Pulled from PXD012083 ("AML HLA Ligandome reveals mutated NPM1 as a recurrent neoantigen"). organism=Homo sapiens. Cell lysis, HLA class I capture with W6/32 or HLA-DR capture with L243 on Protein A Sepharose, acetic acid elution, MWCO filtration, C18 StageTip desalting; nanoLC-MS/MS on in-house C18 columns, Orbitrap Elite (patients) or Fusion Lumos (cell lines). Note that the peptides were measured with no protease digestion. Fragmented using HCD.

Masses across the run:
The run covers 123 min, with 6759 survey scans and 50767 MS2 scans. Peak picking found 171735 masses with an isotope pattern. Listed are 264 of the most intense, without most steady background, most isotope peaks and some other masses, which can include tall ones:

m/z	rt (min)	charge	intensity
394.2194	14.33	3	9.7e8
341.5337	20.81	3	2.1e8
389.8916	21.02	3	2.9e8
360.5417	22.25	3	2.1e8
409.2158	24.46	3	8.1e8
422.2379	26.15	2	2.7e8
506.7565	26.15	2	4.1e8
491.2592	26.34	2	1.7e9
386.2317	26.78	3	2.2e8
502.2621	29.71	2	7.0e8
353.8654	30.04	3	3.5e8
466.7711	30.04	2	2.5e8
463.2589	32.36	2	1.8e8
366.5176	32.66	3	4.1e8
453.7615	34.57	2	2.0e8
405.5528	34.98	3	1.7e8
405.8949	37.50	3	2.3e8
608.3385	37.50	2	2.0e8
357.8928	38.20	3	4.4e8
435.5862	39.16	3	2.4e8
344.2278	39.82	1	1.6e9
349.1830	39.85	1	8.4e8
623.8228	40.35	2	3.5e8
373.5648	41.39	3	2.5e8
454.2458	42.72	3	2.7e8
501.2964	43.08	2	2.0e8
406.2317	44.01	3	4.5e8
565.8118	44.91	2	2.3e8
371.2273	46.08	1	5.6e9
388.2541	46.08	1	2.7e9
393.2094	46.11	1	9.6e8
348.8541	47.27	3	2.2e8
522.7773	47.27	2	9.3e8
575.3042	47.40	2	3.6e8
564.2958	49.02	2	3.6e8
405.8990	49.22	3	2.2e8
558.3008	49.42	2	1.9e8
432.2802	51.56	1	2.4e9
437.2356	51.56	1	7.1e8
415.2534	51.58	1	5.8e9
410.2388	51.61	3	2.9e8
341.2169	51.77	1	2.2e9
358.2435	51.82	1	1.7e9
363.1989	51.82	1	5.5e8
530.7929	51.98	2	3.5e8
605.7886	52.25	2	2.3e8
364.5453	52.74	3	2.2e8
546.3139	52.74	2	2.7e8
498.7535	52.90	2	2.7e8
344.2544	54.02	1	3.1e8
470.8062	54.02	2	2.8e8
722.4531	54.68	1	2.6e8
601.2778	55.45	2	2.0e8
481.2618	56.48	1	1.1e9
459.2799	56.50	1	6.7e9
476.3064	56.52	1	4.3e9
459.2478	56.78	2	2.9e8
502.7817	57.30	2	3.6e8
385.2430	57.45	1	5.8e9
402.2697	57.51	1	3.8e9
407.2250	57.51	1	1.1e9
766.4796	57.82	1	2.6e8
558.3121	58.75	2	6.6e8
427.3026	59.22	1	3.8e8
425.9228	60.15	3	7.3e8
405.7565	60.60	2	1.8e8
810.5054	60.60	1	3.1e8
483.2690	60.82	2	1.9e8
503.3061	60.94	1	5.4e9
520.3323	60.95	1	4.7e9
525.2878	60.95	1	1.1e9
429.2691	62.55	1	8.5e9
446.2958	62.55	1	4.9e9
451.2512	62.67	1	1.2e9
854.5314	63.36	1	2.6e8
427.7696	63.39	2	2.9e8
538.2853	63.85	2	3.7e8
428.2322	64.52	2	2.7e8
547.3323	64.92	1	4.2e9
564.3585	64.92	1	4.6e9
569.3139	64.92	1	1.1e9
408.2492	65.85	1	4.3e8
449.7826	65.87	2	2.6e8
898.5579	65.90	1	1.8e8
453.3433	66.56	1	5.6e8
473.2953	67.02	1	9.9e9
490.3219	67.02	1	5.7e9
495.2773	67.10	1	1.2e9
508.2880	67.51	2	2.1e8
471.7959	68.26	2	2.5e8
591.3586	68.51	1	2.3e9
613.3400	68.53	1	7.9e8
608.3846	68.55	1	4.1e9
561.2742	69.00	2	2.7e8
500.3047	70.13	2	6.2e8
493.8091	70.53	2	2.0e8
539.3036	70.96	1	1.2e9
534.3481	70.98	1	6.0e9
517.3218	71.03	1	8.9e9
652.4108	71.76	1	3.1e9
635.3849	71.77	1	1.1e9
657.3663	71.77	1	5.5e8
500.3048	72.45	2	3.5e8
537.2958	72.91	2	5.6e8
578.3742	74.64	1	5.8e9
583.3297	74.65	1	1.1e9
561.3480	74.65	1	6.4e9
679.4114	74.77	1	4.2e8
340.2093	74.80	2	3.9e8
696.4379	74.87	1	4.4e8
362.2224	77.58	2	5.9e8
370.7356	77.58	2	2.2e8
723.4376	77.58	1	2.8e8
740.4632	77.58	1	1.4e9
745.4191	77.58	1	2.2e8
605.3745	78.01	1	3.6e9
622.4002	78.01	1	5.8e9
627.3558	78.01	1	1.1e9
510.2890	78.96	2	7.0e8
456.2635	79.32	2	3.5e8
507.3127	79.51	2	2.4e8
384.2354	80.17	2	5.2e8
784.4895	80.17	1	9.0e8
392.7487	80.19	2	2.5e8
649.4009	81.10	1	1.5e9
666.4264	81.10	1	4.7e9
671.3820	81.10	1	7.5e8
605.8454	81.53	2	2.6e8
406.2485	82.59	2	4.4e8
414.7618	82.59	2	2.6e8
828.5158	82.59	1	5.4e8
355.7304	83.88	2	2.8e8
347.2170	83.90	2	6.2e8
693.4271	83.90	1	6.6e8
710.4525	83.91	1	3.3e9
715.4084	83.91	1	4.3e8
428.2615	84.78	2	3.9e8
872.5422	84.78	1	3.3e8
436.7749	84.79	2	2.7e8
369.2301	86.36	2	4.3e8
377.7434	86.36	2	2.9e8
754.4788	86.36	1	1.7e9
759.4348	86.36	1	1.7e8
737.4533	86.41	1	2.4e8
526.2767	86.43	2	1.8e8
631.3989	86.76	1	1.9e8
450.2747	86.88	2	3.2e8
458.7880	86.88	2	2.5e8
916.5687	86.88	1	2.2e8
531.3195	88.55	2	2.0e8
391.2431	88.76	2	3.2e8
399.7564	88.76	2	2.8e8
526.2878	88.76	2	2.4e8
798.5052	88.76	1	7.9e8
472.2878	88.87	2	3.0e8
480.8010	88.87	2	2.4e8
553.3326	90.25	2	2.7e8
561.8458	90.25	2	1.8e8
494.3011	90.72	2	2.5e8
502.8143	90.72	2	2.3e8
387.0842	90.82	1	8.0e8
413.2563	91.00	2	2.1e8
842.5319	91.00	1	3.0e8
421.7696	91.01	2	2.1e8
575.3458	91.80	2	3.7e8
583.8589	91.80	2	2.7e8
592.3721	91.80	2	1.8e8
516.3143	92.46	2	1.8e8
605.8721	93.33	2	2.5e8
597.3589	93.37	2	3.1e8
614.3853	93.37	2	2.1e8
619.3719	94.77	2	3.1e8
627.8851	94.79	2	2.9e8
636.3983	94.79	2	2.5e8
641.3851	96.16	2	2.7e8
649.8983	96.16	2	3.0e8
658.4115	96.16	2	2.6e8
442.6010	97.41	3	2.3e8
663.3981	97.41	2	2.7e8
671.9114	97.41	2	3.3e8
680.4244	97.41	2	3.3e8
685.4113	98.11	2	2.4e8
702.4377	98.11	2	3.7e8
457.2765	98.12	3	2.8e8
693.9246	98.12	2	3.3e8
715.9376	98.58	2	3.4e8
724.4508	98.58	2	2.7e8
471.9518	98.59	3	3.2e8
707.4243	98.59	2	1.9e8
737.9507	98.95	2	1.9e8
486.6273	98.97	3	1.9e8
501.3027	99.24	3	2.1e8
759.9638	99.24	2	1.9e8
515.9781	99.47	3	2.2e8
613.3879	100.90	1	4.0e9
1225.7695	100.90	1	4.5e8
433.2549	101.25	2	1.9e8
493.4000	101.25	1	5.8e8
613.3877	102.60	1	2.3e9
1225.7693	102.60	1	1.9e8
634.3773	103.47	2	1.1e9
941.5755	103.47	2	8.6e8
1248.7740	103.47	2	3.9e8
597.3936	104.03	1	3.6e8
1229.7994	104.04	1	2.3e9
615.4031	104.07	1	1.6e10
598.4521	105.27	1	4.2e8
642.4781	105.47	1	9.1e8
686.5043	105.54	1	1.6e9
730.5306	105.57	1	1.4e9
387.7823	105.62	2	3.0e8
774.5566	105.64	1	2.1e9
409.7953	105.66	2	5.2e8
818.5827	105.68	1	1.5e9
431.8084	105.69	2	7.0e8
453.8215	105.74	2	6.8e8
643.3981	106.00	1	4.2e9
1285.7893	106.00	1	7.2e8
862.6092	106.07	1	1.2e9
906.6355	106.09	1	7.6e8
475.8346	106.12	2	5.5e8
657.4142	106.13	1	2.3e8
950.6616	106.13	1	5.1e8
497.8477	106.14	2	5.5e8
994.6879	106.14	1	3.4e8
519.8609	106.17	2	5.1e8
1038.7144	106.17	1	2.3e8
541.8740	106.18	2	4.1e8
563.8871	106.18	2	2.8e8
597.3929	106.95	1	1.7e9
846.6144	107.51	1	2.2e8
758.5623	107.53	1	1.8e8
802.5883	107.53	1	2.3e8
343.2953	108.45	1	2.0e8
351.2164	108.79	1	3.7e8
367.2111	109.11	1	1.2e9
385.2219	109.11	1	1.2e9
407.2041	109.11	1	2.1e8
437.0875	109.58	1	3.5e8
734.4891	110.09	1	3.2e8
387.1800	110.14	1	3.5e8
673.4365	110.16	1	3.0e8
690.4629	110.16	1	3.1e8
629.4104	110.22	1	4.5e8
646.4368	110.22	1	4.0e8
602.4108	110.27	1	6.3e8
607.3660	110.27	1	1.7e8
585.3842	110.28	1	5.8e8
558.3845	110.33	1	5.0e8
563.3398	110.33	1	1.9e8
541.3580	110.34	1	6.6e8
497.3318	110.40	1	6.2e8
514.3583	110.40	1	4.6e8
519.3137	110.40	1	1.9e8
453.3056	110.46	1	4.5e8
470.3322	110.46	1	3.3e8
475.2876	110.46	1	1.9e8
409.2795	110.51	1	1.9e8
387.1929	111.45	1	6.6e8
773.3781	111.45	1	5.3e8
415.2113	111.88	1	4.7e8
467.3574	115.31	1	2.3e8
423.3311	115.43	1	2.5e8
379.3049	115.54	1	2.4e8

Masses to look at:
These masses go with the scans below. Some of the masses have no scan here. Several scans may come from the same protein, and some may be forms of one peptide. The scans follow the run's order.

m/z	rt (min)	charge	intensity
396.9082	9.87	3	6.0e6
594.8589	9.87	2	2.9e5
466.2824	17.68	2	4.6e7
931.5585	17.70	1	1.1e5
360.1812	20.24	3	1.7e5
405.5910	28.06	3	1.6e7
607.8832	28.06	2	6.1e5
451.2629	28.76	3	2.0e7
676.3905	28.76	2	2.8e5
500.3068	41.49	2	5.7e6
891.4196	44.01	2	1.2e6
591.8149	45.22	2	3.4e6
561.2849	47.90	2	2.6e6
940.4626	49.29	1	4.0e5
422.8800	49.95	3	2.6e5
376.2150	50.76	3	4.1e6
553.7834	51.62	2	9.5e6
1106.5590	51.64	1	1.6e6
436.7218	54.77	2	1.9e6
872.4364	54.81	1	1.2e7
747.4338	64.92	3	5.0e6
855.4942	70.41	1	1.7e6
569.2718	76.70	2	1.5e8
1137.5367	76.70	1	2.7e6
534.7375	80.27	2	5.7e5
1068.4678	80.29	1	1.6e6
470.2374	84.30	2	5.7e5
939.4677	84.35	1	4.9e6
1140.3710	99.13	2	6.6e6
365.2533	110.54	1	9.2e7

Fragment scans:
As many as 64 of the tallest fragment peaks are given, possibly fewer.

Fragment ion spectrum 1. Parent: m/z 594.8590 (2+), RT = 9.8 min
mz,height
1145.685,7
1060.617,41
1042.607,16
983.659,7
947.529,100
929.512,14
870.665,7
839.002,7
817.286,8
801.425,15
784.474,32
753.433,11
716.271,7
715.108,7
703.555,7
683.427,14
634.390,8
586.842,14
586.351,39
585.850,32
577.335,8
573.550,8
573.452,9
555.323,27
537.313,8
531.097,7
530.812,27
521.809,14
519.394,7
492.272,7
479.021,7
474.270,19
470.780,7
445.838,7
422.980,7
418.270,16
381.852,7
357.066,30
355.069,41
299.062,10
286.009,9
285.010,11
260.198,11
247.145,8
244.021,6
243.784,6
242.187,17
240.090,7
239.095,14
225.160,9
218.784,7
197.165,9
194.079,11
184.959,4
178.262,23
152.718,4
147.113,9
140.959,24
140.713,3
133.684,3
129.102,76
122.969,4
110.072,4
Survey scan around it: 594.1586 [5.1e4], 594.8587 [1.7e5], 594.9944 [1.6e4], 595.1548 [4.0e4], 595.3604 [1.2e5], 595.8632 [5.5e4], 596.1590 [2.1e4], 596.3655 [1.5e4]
What each peak is: y1 at 147.11 | y2 at 260.20 | y4 at 418.27 | y5 at 555.32 | y6 at 683.43 | y7 at 784.47 | y8 at 947.53 | y8²⁺ at 474.27 | y9 at 1060.62 | y9²⁺ at 530.81 | b2 at 242.19 | b5 at 634.39 | b8 at 929.51 | b9 at 1042.61 | b9²⁺ at 521.81 | y1-H2O at 129.10 | y5-H2O at 537.31 | b2-NH3 at 225.16 | b6-H2O at 753.43 | precursor-H2O²⁺ at 585.85 | precursor-NH3²⁺ at 586.35 | imm(H) at 110.07
Best candidate: KLYTKHGTLK
Est. probability: 99%
Source protein: BOS complex subunit NOMO1 (NOMO1, Q15155) (or a close relative)

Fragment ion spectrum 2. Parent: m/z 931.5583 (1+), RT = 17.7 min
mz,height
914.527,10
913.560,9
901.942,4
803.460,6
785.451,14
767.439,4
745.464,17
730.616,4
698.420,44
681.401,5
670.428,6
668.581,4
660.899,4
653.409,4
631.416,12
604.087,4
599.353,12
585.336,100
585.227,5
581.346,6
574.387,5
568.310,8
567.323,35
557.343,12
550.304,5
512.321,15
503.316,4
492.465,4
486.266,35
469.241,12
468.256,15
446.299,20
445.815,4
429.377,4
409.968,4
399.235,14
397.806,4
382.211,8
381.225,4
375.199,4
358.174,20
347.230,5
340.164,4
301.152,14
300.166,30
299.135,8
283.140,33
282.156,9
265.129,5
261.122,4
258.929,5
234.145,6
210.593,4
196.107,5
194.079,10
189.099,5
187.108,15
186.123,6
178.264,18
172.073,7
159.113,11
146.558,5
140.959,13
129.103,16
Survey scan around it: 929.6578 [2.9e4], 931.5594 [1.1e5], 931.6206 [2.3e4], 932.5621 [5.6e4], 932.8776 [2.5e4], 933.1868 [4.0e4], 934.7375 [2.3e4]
What each peak is: y2 at 234.15 | y3 at 347.23 | y4 at 446.30 | y5 at 574.39 | y6 at 631.42 | y7 at 745.46 | b2 at 187.11 | b3 at 301.15 | b4 at 358.17 | b5 at 486.27 | b6 at 585.34 | b7 at 698.42 | b8 at 785.45 | y1-H2O at 129.10 | b4-H2O at 340.16 | b5-H2O at 468.26 | b5-NH3 at 469.24 | b6-H2O at 567.32 | b6-NH3 at 568.31 | b7-NH3 at 681.40 | b8-H2O at 767.44 | a2 at 159.11 | a6 at 557.34 | a7 at 670.43 | precursor-H2O at 913.56 | precursor-NH3 at 914.53 | int. NG at 172.07 | int. GK at 186.12 | int. NGK at 300.17 | int. VNGK at 399.24
Best candidate: SVNGKVLSK
Est. probability: 99%
Source protein: BOS complex subunit NOMO1 (NOMO1, Q15155) (or a close relative)

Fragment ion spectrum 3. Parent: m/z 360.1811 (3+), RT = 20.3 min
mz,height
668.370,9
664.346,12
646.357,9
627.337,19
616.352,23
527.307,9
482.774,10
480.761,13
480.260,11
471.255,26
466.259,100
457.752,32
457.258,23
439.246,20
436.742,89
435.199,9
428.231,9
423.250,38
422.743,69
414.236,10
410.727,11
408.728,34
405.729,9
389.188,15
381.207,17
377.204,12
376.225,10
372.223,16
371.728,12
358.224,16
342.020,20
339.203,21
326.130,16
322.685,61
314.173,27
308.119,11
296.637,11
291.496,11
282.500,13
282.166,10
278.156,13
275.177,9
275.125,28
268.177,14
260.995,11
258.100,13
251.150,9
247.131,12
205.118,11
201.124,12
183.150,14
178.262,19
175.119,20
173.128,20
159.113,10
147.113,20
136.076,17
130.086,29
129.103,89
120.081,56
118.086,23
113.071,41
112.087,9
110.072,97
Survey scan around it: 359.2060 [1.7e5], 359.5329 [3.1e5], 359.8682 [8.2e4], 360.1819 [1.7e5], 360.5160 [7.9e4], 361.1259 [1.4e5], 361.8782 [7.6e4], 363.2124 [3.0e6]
What each peak is: y1 at 147.11 | y2 at 278.16 | y5 at 616.35 | y6²⁺ at 377.20 | b3 at 326.13 | y1-H2O at 129.10 | y1-NH3 at 130.09 | y3-NH3 at 389.19 | b3-H2O at 308.12 | imm(H) at 110.07
Best candidate: GMHHPIQMK
Est. probability: 80%
Source protein: CUGBP Elav-like family member 2 (CELF2, O95319) (or a close relative), if the peptide is right

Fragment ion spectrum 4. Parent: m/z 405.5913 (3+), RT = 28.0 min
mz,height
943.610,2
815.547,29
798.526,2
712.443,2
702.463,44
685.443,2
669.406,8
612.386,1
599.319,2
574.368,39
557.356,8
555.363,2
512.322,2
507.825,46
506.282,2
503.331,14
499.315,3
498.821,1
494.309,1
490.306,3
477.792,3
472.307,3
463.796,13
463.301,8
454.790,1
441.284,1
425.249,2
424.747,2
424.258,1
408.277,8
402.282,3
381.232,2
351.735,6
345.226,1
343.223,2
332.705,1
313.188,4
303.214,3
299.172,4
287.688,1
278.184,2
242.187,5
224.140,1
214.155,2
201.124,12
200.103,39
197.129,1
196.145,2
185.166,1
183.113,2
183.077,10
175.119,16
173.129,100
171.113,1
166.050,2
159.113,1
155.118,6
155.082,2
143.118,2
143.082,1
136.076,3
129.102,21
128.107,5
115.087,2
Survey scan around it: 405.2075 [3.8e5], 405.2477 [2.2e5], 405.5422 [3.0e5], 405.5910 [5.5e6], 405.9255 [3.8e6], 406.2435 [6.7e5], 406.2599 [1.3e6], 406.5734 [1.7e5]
What each peak is: y1 at 175.12 | y2 at 303.21 | y3 at 402.28 | y4 at 503.33 | y5 at 574.37 | y5²⁺ at 287.69 | y6 at 702.46 | y6²⁺ at 351.74 | y7 at 815.55 | y7²⁺ at 408.28 | y8 at 943.61 | y8²⁺ at 472.31 | y9²⁺ at 507.83 | y10²⁺ at 557.36 | b2 at 201.12 | b7 at 712.44 | y6-NH3 at 685.44 | y6-NH3²⁺ at 343.22 | y7-NH3 at 798.53 | y8-H2O²⁺ at 463.30 | y8-NH3²⁺ at 463.80 | y9-H2O²⁺ at 498.82 | y9-NH3²⁺ at 499.32 | b2-H2O at 183.11 | a2 at 173.13 | int. VA-CO at 143.12 | int. VA at 171.11 | int. AQ at 200.10 | int. IK at 242.19 | int. VAQ at 299.17 | int. AQI at 313.19 | int. AQIK at 441.28
Best candidate: TVAQIKATVKR
Est. probability: 99%
Source protein: BPTF-associated chromatin complex component 1 (BACC1, Q8IXM2)

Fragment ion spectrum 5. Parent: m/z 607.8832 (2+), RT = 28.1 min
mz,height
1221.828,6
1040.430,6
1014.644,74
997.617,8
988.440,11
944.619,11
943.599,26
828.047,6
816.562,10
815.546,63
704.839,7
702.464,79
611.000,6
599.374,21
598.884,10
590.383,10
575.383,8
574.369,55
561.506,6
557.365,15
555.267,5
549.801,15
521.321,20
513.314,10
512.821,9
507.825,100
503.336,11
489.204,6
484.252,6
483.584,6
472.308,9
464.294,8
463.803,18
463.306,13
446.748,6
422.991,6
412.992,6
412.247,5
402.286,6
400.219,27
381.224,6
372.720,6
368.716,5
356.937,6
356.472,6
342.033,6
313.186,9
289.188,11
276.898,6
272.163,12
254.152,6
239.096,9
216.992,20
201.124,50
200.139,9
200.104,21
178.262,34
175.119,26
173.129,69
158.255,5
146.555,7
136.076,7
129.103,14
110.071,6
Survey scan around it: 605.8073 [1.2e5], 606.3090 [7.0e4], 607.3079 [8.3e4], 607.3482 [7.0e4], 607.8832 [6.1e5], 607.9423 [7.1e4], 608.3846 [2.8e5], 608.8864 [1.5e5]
Same neutral mass as scan 4, in a different charge state and at about the same time. Recurring here: scan 4's y4, y5, y6, y7, y8, y8²⁺, y9²⁺ and y10²⁺.
What each peak is: y1 at 175.12 | y3 at 402.29 | y4 at 503.34 | y5 at 574.37 | y6 at 702.46 | y7 at 815.55 | y8 at 943.60 | y8²⁺ at 472.31 | y9 at 1014.64 | y9²⁺ at 507.83 | y10²⁺ at 557.37 | b2 at 201.12 | b3 at 272.16 | b4 at 400.22 | y8-H2O²⁺ at 463.31 | y9-NH3 at 997.62 | b3-H2O at 254.15 | a2 at 173.13 | precursor-H2O²⁺ at 598.88 | precursor-NH3²⁺ at 599.37 | int. AQ at 200.10 | int. KA at 200.14 | int. AQI at 313.19
Best candidate: TVAQIKATVKR
Est. probability: 99%
Source protein: BPTF-associated chromatin complex component 1 (BACC1, Q8IXM2)

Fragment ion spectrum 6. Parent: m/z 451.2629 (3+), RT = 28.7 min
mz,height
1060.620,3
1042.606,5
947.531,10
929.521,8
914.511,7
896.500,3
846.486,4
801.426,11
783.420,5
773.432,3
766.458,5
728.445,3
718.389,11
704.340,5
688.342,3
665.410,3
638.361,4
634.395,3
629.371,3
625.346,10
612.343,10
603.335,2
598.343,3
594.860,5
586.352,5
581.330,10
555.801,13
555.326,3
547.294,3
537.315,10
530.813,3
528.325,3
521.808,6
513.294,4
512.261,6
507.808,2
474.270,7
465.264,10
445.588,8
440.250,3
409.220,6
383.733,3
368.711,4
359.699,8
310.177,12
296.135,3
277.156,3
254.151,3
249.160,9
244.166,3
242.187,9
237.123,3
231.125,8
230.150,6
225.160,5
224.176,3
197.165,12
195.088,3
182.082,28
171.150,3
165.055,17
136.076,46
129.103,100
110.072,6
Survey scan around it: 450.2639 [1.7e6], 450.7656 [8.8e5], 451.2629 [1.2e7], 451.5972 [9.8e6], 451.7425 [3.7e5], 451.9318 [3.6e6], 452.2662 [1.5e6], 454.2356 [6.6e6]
Compared with scan 1, this peptide measures about 163.06 Da heavier. The peaks in common include scan 1's b2, b5, b8, b9 and b9²⁺. Shifted by that mass: scan 1's y1 to 310.18 (y2 here), y4 to 581.33 (y5 here), y5 to 718.39 (y6 here), y6 to 846.49 (y7 here), y7 to 947.53 (y8 here).
What each peak is: y1 at 182.08 | y2 at 310.18 | y5 at 581.33 | y6 at 718.39 | y6²⁺ at 359.70 | y7 at 846.49 | y8 at 947.53 | y8²⁺ at 474.27 | y9²⁺ at 555.80 | y10²⁺ at 612.34 | b2 at 242.19 | b5 at 634.40 | b8 at 929.52 | b8²⁺ at 465.26 | b9 at 1042.61 | b9²⁺ at 521.81 | y10-H2O²⁺ at 603.34 | b2-H2O at 224.18 | b2-NH3 at 225.16 | b9-NH3²⁺ at 513.29 | precursor-NH3³⁺ at 445.59 | int. HG at 195.09 | int. TK at 230.15 | int. LY-CO at 249.16 | int. LY at 277.16 | int. HGT at 296.14 | int. HGTL at 409.22 | imm(H) at 110.07 | imm(Y) at 136.08
Best candidate: KLYTKHGTLKY
Est. probability: 99%
Source protein: BOS complex subunit NOMO1 (NOMO1, Q15155) (or a close relative)

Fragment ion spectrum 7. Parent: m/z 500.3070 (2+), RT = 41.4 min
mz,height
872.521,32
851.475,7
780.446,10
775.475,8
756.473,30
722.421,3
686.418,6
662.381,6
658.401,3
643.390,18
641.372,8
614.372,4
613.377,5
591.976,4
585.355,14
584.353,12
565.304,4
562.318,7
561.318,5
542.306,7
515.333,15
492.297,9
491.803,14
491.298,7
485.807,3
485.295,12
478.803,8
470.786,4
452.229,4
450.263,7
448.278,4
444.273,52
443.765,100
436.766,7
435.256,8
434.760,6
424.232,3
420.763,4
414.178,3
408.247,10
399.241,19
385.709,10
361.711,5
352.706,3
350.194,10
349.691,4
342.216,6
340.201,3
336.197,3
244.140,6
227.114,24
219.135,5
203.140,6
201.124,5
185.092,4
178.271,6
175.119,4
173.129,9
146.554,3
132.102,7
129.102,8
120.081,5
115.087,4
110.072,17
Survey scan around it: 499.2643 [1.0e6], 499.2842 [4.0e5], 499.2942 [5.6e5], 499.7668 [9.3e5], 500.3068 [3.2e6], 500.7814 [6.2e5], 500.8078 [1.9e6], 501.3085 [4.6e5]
What each peak is: y1 at 132.10 | y2 at 203.14 | y5 at 515.33 | y6 at 643.39 | y7 at 756.47 | b2 at 244.14 | b5 at 542.31 | b6 at 641.37 | b7²⁺ at 399.24 | b8²⁺ at 434.76 | y3-NH3 at 342.22 | y8-NH3²⁺ at 448.28 | b2-NH3 at 227.11 | b3-NH3 at 340.20 | b7-NH3 at 780.45 | a6 at 613.38 | precursor-H2O²⁺ at 491.30
Best candidate: SRLQGVRAL
Est. probability: 99%
Source protein: BOS complex subunit NOMO1 (NOMO1, Q15155)

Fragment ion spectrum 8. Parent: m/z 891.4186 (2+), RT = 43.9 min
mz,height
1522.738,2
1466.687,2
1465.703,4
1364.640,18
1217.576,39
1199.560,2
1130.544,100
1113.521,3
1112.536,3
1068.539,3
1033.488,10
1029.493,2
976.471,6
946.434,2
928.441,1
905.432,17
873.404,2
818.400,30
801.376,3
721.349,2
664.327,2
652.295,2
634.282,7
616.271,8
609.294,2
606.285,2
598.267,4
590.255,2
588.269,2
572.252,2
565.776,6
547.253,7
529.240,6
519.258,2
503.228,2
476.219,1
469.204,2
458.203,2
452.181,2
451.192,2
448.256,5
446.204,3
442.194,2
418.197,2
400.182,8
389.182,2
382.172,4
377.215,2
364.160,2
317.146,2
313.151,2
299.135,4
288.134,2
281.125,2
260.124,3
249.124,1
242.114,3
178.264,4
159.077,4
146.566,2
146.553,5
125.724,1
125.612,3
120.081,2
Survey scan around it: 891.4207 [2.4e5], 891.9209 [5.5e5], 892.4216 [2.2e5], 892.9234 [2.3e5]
What each peak is: y3 at 377.22 | y4 at 448.26 | y6 at 664.33 | y7 at 721.35 | y8 at 818.40 | y9 at 905.43 | y10 at 976.47 | y11 at 1033.49 | y12 at 1130.54 | y12²⁺ at 565.78 | y13 at 1217.58 | y13²⁺ at 609.29 | y14 at 1364.64 | y15 at 1465.70 | b2 at 159.08 | b3 at 260.12 | b4 at 317.15 | b5 at 418.20 | b7 at 652.30 | y8-NH3 at 801.38 | y12-H2O at 1112.54 | y12-NH3 at 1113.52 | y13-H2O at 1199.56 | b3-H2O at 242.11 | b4-H2O at 299.14 | b5-H2O at 400.18 | b6-H2O at 547.25 | b7-H2O at 634.28 | b11-H2O at 946.43 | int. TF at 249.12 | int. SPGA at 313.15 | int. FSPG at 389.18 | int. PGSEA at 442.19 | imm(F) at 120.08
Best candidate: TGTGTFSPGASPGSEARTT
Est. probability: 99%
Source protein: Serine/threonine-protein kinase N1 (PKN1, Q16512)

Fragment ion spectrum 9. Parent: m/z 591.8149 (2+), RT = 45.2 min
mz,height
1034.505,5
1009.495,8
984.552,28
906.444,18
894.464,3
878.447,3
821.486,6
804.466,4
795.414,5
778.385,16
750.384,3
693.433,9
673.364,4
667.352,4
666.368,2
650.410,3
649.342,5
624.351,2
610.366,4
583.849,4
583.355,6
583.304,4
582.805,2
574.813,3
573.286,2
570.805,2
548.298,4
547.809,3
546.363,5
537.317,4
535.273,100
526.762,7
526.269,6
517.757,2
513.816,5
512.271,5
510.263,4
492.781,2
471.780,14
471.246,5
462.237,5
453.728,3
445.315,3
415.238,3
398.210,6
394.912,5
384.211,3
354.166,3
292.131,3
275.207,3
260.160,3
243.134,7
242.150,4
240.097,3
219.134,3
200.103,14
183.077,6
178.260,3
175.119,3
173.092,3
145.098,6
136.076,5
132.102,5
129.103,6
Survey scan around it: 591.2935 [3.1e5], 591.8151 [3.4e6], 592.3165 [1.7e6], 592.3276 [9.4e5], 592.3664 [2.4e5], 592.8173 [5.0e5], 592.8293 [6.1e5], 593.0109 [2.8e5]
What each peak is: y1 at 132.10 | y2 at 260.16 | y5 at 673.36 | y6²⁺ at 415.24 | y7²⁺ at 471.78 | b3 at 354.17 | b4 at 510.26 | b5 at 666.37 | b6 at 795.41 | b6²⁺ at 398.21 | b7²⁺ at 462.24 | b8²⁺ at 526.27 | y2-H2O at 242.15 | y2-NH3 at 243.13 | b5-NH3 at 649.34 | b6-NH3 at 778.39 | b7-NH3 at 906.44 | b7-NH3²⁺ at 453.73 | b8-NH3 at 1034.51 | b8-NH3²⁺ at 517.76 | precursor-H2O²⁺ at 582.81 | precursor-NH3²⁺ at 583.30
Best candidate: [-17.0265]-QELRREQQL
Est. probability: 98%
Source protein: BOS complex subunit NOMO1 (NOMO1, Q15155) (or a close relative)

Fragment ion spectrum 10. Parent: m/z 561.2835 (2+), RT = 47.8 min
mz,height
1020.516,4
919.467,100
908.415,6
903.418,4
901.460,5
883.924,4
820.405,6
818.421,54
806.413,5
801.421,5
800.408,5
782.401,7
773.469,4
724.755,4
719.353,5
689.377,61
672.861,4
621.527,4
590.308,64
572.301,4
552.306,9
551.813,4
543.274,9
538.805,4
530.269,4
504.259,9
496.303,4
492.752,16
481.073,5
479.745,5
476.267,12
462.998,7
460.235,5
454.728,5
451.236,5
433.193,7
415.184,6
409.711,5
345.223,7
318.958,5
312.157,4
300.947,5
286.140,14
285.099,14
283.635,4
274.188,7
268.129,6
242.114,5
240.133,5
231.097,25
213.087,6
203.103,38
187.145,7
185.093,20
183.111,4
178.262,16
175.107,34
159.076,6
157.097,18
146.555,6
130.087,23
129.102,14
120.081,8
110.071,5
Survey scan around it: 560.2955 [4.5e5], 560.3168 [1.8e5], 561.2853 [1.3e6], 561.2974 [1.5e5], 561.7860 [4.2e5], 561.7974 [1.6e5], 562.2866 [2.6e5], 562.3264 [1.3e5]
What each peak is: y2 at 274.19 | y3 at 345.22 | y4 at 476.27 | y5 at 590.31 | y6 at 689.38 | y7 at 818.42 | y7²⁺ at 409.71 | y8 at 919.47 | y8²⁺ at 460.24 | y9 at 1020.52 | b2 at 203.10 | b4 at 433.19 | y7-H2O at 800.41 | y8-H2O at 901.46 | y8-H2O²⁺ at 451.24 | b2-H2O at 185.09 | b3-H2O at 286.14 | b4-H2O at 415.18 | a2 at 175.11 | int. TE-H2O at 213.09 | int. TE at 231.10
Best candidate: TTTEVNMARV
Est. probability: 99%
Source protein: Prefoldin subunit 3 (VBP1, P61758)

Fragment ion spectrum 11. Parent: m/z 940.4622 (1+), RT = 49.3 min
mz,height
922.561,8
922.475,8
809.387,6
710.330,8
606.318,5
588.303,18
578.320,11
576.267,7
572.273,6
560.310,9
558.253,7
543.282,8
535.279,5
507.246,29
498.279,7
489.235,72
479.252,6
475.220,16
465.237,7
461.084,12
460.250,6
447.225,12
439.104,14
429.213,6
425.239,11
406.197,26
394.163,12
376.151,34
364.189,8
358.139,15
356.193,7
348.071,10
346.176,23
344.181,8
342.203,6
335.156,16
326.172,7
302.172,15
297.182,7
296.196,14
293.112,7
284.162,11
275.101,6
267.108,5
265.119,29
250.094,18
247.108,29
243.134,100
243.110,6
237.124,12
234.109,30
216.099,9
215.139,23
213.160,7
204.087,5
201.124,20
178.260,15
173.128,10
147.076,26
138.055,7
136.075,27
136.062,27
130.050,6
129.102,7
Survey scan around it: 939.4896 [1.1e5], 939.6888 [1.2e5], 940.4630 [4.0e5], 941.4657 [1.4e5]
What each peak is: y1 at 147.08 | y2 at 234.11 | y3 at 335.16 | y5 at 535.28 | b2 at 243.13 | b3 at 406.20 | b4 at 507.25 | b5 at 606.32 | y2-H2O at 216.10 | b4-H2O at 489.24 | b5-H2O at 588.30 | a2 at 215.14 | a4 at 479.25 | a5 at 578.32 | int. TVT-H2O at 284.16 | int. TVT at 302.17 | int. YTV-H2O at 346.18 | int. YTV at 364.19 | int. EYT-H2O at 376.15 | int. EYT at 394.16 | int. YTVT at 465.24 | imm(Y) at 136.08
Best candidate: LEYTVTSQ
Est. probability: 99%
Source protein: BOS complex subunit NOMO1 (NOMO1, Q15155) (or a close relative)

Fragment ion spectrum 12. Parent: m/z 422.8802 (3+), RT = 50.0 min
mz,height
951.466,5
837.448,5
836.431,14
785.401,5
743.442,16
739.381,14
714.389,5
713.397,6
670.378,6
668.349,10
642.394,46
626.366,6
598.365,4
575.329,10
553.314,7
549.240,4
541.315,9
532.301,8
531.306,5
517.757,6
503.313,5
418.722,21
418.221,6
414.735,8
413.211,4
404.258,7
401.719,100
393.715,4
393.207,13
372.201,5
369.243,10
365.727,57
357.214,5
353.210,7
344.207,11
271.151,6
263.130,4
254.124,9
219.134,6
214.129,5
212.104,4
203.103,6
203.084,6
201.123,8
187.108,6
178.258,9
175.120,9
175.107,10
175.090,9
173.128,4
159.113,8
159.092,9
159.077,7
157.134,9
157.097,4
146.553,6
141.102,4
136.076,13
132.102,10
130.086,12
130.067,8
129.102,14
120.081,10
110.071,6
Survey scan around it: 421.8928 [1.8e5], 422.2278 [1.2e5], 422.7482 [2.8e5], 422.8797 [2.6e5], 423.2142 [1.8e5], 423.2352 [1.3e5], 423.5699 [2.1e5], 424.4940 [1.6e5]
What each peak is: y1 at 175.12 | y4 at 553.31 | y5 at 668.35 | y6 at 739.38 | y7 at 836.43 | y7²⁺ at 418.72 | y8 at 951.47 | b2 at 203.08 | a2 at 175.09 | imm(H) at 110.07
Best candidate: MALDPADQHLR
Est. probability: 99%
Source protein: COX assembly mitochondrial protein homolog (CMC1, Q7Z7K0)

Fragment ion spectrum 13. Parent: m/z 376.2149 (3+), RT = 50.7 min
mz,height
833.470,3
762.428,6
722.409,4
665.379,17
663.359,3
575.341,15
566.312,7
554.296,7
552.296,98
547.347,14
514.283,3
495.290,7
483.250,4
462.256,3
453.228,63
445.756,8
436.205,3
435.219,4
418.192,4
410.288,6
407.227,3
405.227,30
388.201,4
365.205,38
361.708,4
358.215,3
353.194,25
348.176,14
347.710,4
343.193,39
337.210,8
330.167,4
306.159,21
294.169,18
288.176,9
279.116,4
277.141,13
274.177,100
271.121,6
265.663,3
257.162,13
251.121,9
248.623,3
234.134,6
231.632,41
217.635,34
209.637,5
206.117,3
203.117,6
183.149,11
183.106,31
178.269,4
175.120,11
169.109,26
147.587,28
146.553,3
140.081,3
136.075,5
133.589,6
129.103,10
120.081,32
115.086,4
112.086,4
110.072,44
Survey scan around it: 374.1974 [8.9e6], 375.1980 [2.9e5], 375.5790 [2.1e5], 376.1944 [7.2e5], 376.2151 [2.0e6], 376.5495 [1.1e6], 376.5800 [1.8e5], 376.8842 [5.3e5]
What each peak is: y3 at 405.23 | y3²⁺ at 203.12 | y4 at 552.30 | y5 at 665.38 | y6 at 762.43 | y7 at 833.47 | y8²⁺ at 495.29 | b2 at 294.17 | b2²⁺ at 147.59 | b3 at 365.21 | b3²⁺ at 183.11 | b4 at 462.26 | b4²⁺ at 231.63 | b5 at 575.34 | b5²⁺ at 288.18 | b6 at 722.41 | b6²⁺ at 361.71 | y2-NH3 at 257.16 | y3-NH3 at 388.20 | b2-NH3 at 277.14 | b3-NH3 at 348.18 | b6-NH3²⁺ at 353.19 | a3 at 337.21 | a5 at 547.35 | int. FM-CO at 251.12 | int. FM at 279.12 | int. PIF at 358.22 | int. FMR at 435.22 | imm(H) at 110.07 | imm(R-NH3) at 112.09 | imm(F) at 120.08
Best candidate: HRAPIFMRV
Est. probability: 99%
Source protein: Sulfotransferase 1A1 (SULT1A1, P50225) (or a close relative)

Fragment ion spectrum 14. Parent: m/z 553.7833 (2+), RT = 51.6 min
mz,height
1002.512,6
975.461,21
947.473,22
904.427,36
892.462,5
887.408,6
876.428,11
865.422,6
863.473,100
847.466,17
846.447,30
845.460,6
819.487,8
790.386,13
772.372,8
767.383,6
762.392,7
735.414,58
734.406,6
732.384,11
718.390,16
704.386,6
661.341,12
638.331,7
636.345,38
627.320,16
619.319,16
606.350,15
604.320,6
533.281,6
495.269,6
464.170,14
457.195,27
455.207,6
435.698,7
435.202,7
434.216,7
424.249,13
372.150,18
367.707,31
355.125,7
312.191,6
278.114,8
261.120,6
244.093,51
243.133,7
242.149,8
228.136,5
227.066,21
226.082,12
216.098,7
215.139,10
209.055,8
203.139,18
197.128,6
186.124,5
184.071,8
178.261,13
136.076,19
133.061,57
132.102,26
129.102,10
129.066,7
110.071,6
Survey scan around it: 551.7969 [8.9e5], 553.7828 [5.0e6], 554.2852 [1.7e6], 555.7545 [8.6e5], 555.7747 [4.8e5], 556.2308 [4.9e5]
What each peak is: y1 at 132.10 | y2 at 203.14 | y5 at 636.35 | y6 at 735.41 | y7 at 863.47 | b2 at 244.09 | b3 at 372.15 | b5 at 627.32 | b6 at 790.39 | b7 at 904.43 | b8 at 975.46 | y5-NH3 at 619.32 | y6-NH3 at 718.39 | y7-NH3 at 846.45 | b2-H2O at 226.08 | b2-NH3 at 227.07 | b3-NH3 at 355.13 | b6-H2O at 772.37 | b7-NH3 at 887.41 | a2 at 216.10 | a6 at 762.39 | a7 at 876.43 | a8 at 947.47 | int. QV at 228.14 | int. YN at 278.11 | int. RYN at 434.22 | int. VRYN at 533.28 | imm(Y) at 136.08
Best candidate: DQQVRYNAL
Est. probability: 99%
Source protein: V-type proton ATPase subunit H (ATP6V1H, Q9UI12)

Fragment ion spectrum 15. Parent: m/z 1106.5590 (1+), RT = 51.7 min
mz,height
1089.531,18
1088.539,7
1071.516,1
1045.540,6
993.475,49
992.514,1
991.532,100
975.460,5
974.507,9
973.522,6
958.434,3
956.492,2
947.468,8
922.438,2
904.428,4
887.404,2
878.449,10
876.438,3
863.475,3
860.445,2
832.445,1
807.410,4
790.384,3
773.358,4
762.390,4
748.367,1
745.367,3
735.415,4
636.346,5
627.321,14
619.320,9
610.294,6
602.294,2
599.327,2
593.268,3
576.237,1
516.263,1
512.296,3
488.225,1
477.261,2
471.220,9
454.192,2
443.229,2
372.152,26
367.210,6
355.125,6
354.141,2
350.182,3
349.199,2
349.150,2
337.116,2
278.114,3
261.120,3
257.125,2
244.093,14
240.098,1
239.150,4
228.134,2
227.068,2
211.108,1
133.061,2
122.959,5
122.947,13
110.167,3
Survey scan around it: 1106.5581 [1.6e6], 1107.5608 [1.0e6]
The same neutral mass as scan 14, at another charge and at about the same time. Shared peaks include that scan's b3, b5, b6, b7, b8, y5, y6 and y7.
What each peak is: y5 at 636.35 | y6 at 735.42 | y7 at 863.48 | y8 at 991.53 | b2 at 244.09 | b3 at 372.15 | b4 at 471.22 | b5 at 627.32 | b6 at 790.38 | b7 at 904.43 | b8 at 975.46 | y5-NH3 at 619.32 | y8-NH3 at 974.51 | b4-NH3 at 454.19 | b5-NH3 at 610.29 | b6-NH3 at 773.36 | b7-NH3 at 887.40 | b8-NH3 at 958.43 | a5 at 599.33 | a6 at 762.39 | a7 at 876.44 | a8 at 947.47 | precursor-H2O at 1088.54 | precursor-NH3 at 1089.53 | int. QV at 228.13 | int. QQ at 257.13 | int. YN at 278.11 | int. YNA at 349.15 | int. QQVR at 512.30
Best candidate: DQQVRYNAL
Est. probability: 99%
Source protein: V-type proton ATPase subunit H (ATP6V1H, Q9UI12)

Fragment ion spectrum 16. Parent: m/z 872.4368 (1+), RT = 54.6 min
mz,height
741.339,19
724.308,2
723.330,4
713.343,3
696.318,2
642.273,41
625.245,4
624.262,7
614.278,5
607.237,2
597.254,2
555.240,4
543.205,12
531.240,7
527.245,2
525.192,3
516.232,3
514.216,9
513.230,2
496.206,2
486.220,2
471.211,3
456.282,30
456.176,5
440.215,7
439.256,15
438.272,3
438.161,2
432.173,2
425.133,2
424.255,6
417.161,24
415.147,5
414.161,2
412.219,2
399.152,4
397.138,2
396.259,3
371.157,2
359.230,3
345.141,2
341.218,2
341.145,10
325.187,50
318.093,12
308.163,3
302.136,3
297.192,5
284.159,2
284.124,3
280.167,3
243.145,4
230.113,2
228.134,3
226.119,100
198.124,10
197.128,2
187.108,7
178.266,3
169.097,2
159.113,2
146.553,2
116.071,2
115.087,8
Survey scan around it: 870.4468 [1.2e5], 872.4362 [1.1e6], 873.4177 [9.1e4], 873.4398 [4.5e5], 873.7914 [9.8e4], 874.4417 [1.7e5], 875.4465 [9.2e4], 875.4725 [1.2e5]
What each peak is: y3 at 359.23 | y4 at 456.28 | b2 at 187.11 | b3 at 302.14 | b4 at 417.16 | b5 at 514.22 | b6 at 642.27 | b7 at 741.34 | y3-H2O at 341.22 | y4-H2O at 438.27 | y4-NH3 at 439.26 | b4-H2O at 399.15 | b5-H2O at 496.21 | b6-H2O at 624.26 | b6-NH3 at 625.25 | b7-H2O at 723.33 | b7-NH3 at 724.31 | a2 at 159.11 | a5 at 486.22 | a6 at 614.28 | a7 at 713.34 | int. SDD at 318.09 | int. PQV at 325.19 | int. DPQ at 341.15 | int. SDDP at 415.15 | int. DPQV at 440.22 | int. DDPQ at 456.18
Best candidate: VSDDPQVL
Est. probability: 99%
Source protein: V-type proton ATPase subunit H (ATP6V1H, Q9UI12)

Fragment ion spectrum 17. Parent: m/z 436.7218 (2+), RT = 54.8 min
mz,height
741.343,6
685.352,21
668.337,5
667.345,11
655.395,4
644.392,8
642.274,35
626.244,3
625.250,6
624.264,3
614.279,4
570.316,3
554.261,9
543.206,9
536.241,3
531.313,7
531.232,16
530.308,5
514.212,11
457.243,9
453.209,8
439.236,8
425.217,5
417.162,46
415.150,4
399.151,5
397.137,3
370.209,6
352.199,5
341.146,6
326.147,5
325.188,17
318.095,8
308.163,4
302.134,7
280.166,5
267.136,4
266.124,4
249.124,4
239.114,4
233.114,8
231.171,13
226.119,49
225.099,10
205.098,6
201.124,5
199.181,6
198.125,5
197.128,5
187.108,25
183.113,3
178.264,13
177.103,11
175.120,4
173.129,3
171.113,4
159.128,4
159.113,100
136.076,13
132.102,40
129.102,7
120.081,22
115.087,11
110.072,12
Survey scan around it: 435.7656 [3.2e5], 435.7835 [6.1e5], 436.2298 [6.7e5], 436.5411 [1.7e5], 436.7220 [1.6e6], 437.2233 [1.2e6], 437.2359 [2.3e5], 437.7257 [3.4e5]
Same neutral mass as scan 16, at another charge and at about the same time. Recurring here: that scan's b2, b3, b4, b5, b6 and b7.
What each peak is: y1 at 132.10 | y2 at 231.17 | b2 at 187.11 | b3 at 302.13 | b4 at 417.16 | b5 at 514.21 | b6 at 642.27 | b7 at 741.34 | b4-H2O at 399.15 | b6-H2O at 624.26 | b6-NH3 at 625.25 | a2 at 159.11 | a6 at 614.28 | int. PQ-CO at 198.13 | int. PQ at 226.12 | int. SDD at 318.10 | int. PQV at 325.19 | int. DPQ at 341.15 | int. SDDP at 415.15
Best candidate: VSDDPQVL
Est. probability: 99%
Source protein: V-type proton ATPase subunit H (ATP6V1H, Q9UI12)

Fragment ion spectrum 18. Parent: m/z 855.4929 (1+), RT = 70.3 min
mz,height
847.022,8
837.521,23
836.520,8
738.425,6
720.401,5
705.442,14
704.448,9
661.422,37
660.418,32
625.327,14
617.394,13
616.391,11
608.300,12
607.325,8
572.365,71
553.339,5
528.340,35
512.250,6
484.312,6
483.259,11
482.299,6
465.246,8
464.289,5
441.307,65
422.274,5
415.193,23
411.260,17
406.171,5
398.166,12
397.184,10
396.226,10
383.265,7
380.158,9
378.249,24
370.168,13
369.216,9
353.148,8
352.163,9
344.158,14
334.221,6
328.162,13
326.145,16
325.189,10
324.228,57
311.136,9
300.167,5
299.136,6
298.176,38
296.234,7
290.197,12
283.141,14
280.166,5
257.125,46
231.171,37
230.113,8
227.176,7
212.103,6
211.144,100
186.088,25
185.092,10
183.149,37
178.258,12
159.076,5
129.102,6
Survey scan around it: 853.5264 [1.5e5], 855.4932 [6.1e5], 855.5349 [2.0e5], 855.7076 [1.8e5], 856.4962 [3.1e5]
What each peak is: y2 at 231.17 | y4 at 441.31 | y5 at 528.34 | b2 at 186.09 | b3 at 257.13 | b4 at 328.16 | b5 at 415.19 | b6 at 512.25 | b7 at 625.33 | b4-NH3 at 311.14 | b5-H2O at 397.18 | b5-NH3 at 398.17 | b7-H2O at 607.33 | b7-NH3 at 608.30 | b8-H2O at 720.40 | a4 at 300.17 | int. AAS-H2O at 212.10 | int. AAS at 230.11 | int. SPL-H2O at 280.17 | int. SPL at 298.18 | int. PLI at 324.23 | int. NAAS at 344.16 | int. ASPL at 369.22 | int. SPLI at 411.26
Best candidate: ANAASPLIV
Est. probability: 99%
Source protein: BOS complex subunit NOMO1 (NOMO1, Q15155) (or a close relative)

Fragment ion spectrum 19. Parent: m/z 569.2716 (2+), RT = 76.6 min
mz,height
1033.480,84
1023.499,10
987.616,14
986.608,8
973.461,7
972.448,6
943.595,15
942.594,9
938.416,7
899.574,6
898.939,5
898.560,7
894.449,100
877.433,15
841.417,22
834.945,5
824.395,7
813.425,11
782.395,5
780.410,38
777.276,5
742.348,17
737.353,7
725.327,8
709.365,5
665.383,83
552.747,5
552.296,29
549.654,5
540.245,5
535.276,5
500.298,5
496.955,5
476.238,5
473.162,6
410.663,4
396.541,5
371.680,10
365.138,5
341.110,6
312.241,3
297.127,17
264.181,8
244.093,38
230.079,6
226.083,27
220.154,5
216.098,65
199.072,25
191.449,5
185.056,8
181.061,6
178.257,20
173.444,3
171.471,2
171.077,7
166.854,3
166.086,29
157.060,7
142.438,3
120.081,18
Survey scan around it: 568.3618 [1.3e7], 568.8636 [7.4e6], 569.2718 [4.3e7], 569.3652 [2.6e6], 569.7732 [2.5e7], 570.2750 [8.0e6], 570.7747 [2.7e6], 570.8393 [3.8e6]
What each peak is: y1 at 166.09 | y2 at 297.13 | y4 at 552.30 | y5 at 665.38 | y6 at 780.41 | y7 at 894.45 | y8 at 1023.50 | b2 at 244.09 | b4 at 473.16 | b6 at 742.35 | b6²⁺ at 371.68 | b7 at 841.42 | b8 at 972.45 | y4-NH3 at 535.28 | y7-NH3 at 877.43 | b2-H2O at 226.08 | b3-NH3 at 341.11 | b6-NH3 at 725.33 | b7-NH3 at 824.40 | a2 at 216.10 | a7 at 813.43 | int. ND at 230.08 | int. IRVM at 500.30 | imm(F) at 120.08
Best candidate: NENDIRVMF
Est. probability: 99%
Source protein: CUGBP Elav-like family member 2 (CELF2, O95319)

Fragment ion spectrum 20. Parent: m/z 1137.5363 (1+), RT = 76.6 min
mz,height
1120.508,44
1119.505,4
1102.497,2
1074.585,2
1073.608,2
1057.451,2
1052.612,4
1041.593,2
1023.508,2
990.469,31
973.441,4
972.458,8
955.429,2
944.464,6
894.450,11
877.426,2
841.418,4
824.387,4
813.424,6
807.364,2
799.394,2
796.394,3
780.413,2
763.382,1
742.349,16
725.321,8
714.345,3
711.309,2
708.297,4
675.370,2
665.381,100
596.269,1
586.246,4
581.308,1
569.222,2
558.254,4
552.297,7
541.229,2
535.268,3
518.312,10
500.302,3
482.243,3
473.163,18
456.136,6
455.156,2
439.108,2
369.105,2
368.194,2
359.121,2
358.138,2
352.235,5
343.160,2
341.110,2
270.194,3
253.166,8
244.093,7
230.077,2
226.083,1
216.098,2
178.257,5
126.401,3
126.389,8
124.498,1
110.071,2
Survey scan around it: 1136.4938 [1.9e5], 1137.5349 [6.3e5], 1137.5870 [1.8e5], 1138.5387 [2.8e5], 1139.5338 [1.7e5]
The same neutral mass as scan 19, at another charge and at about the same time. Shared peaks include scan 19's b4, b6, b7, b8, y4, y5, y6 and y7.
What each peak is: y4 at 552.30 | y5 at 665.38 | y6 at 780.41 | y7 at 894.45 | b2 at 244.09 | b3 at 358.14 | b4 at 473.16 | b5 at 586.25 | b6 at 742.35 | b7 at 841.42 | b8 at 972.46 | y4-NH3 at 535.27 | y6-NH3 at 763.38 | y7-NH3 at 877.43 | b4-H2O at 455.16 | b4-NH3 at 456.14 | b5-NH3 at 569.22 | b6-NH3 at 725.32 | b7-NH3 at 824.39 | b8-NH3 at 955.43 | a2 at 216.10 | a5 at 558.25 | a7 at 813.42 | a8 at 944.46 | precursor-NH3 at 1120.51 | int. ND at 230.08 | int. IR at 270.19 | int. END-H2O at 341.11 | int. NDI at 343.16 | int. END at 359.12 | int. IRVM at 500.30
Best candidate: NENDIRVMF
Est. probability: 99%
Source protein: CUGBP Elav-like family member 2 (CELF2, O95319)

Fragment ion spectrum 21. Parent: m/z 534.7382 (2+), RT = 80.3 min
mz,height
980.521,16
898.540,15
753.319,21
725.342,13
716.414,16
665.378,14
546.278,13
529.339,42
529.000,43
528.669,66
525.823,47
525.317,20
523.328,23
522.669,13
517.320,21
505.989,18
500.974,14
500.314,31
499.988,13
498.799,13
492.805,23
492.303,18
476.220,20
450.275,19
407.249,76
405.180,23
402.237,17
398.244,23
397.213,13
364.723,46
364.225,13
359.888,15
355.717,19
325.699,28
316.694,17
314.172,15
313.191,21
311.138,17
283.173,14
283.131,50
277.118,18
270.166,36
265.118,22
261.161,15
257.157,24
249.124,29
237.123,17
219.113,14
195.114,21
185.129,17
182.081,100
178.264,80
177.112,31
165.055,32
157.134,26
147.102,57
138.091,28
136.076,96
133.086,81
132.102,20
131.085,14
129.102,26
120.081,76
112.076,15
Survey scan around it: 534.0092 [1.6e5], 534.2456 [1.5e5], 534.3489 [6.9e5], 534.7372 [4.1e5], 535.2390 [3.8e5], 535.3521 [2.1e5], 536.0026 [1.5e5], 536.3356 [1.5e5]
What each peak is: y1 at 182.08 | y2 at 283.13 | b2 at 277.12 | b3 at 405.18 | b4 at 476.22 | y2-H2O at 265.12 | a2 at 249.12 | imm(F) at 120.08 | imm(Y) at 136.08
Best candidate: FEQAFYTY
Est. probability: 98%
Source protein: BOS complex subunit NOMO1 (NOMO1, Q15155) (or a close relative)

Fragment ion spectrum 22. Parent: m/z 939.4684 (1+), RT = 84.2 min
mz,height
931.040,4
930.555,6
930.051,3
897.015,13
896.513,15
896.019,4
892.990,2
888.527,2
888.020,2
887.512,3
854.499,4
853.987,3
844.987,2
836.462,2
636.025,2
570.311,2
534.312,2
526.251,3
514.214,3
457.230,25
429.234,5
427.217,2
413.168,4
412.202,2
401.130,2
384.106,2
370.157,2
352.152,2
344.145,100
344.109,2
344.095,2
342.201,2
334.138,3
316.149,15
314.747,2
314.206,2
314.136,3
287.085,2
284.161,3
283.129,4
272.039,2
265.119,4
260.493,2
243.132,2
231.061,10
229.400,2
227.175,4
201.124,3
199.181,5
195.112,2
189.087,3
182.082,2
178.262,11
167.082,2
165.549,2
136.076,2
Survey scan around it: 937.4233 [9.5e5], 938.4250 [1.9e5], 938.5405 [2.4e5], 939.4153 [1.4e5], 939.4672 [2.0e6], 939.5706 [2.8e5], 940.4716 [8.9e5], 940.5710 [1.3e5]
What each peak is: y1 at 182.08 | y2 at 283.13 | y3 at 370.16 | b2 at 231.06 | b3 at 344.15 | b4 at 457.23 | b5 at 570.31 | y2-H2O at 265.12 | y3-H2O at 352.15 | a3 at 316.15 | a4 at 429.23 | int. ST at 189.09 | int. LL-CO at 199.18 | int. IS at 201.12 | int. LL at 227.18 | int. LIS at 314.21 | int. DLL at 342.20 | imm(Y) at 136.08
Best candidate: DDLLISTY
Est. probability: 99%
Source protein: Sulfotransferase 1A1 (SULT1A1, P50225) (or a close relative)

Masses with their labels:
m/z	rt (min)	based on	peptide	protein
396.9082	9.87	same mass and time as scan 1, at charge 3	KLYTKHGTLK	NOMO1 (or a close relative)
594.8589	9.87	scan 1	KLYTKHGTLK	NOMO1 (or a close relative)
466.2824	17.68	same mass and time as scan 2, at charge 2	SVNGKVLSK	NOMO1 (or a close relative)
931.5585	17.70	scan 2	SVNGKVLSK	NOMO1 (or a close relative)
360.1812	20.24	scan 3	GMHHPIQMK (uncertain)	CELF2 (or a close relative), if the peptide is right
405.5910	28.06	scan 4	TVAQIKATVKR	BACC1
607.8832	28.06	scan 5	TVAQIKATVKR	BACC1
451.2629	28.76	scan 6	KLYTKHGTLKY	NOMO1 (or a close relative)
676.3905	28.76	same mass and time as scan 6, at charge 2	KLYTKHGTLKY	NOMO1 (or a close relative)
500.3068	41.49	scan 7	SRLQGVRAL	NOMO1
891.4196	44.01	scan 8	TGTGTFSPGASPGSEARTT	PKN1
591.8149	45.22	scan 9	[-17.0265]-QELRREQQL	NOMO1 (or a close relative)
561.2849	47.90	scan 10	TTTEVNMARV	VBP1
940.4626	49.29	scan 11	LEYTVTSQ	NOMO1 (or a close relative)
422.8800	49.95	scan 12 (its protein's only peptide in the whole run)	MALDPADQHLR	CMC1 (rests on one peptide)
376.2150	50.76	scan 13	HRAPIFMRV	SULT1A1 (or a close relative)
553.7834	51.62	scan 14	DQQVRYNAL	ATP6V1H
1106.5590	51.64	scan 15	DQQVRYNAL	ATP6V1H
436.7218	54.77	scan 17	VSDDPQVL	ATP6V1H
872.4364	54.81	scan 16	VSDDPQVL	ATP6V1H
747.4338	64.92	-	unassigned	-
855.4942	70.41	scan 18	ANAASPLIV	NOMO1 (or a close relative)
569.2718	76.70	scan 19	NENDIRVMF	CELF2
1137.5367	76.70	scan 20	NENDIRVMF	CELF2
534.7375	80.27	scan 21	FEQAFYTY	NOMO1 (or a close relative)
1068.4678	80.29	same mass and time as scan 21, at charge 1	FEQAFYTY	NOMO1 (or a close relative)
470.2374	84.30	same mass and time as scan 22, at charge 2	DDLLISTY	SULT1A1 (or a close relative)
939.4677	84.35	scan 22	DDLLISTY	SULT1A1 (or a close relative)
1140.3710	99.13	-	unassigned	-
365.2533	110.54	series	likely an ethoxylated polymer, in a series 44.026 Da apart in neutral mass	-

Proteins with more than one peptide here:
- Scans 1, 2, 6, 7, 9, 11, 18 and 21: 8 peptides of BOS complex subunit NOMO1 (NOMO1, Q15155). These scans cover residues 57-67, 130-138, 206-214, 644-651, 703-711, 847-854 and 1189-1197 of its 1222 residues. 7 of the peptides could also come from a close relative.
- Scans 13 and 22: 2 peptides of Sulfotransferase 1A1 (SULT1A1, P50225). These scans cover residues 39-46 and 71-79 of its 295 residues. Each could also come from a close relative.
- Scans 14, 15, 16 and 17: 2 peptides of V-type proton ATPase subunit H (ATP6V1H, Q9UI12). These scans cover residues 400-407 and 445-453 of its 483 residues.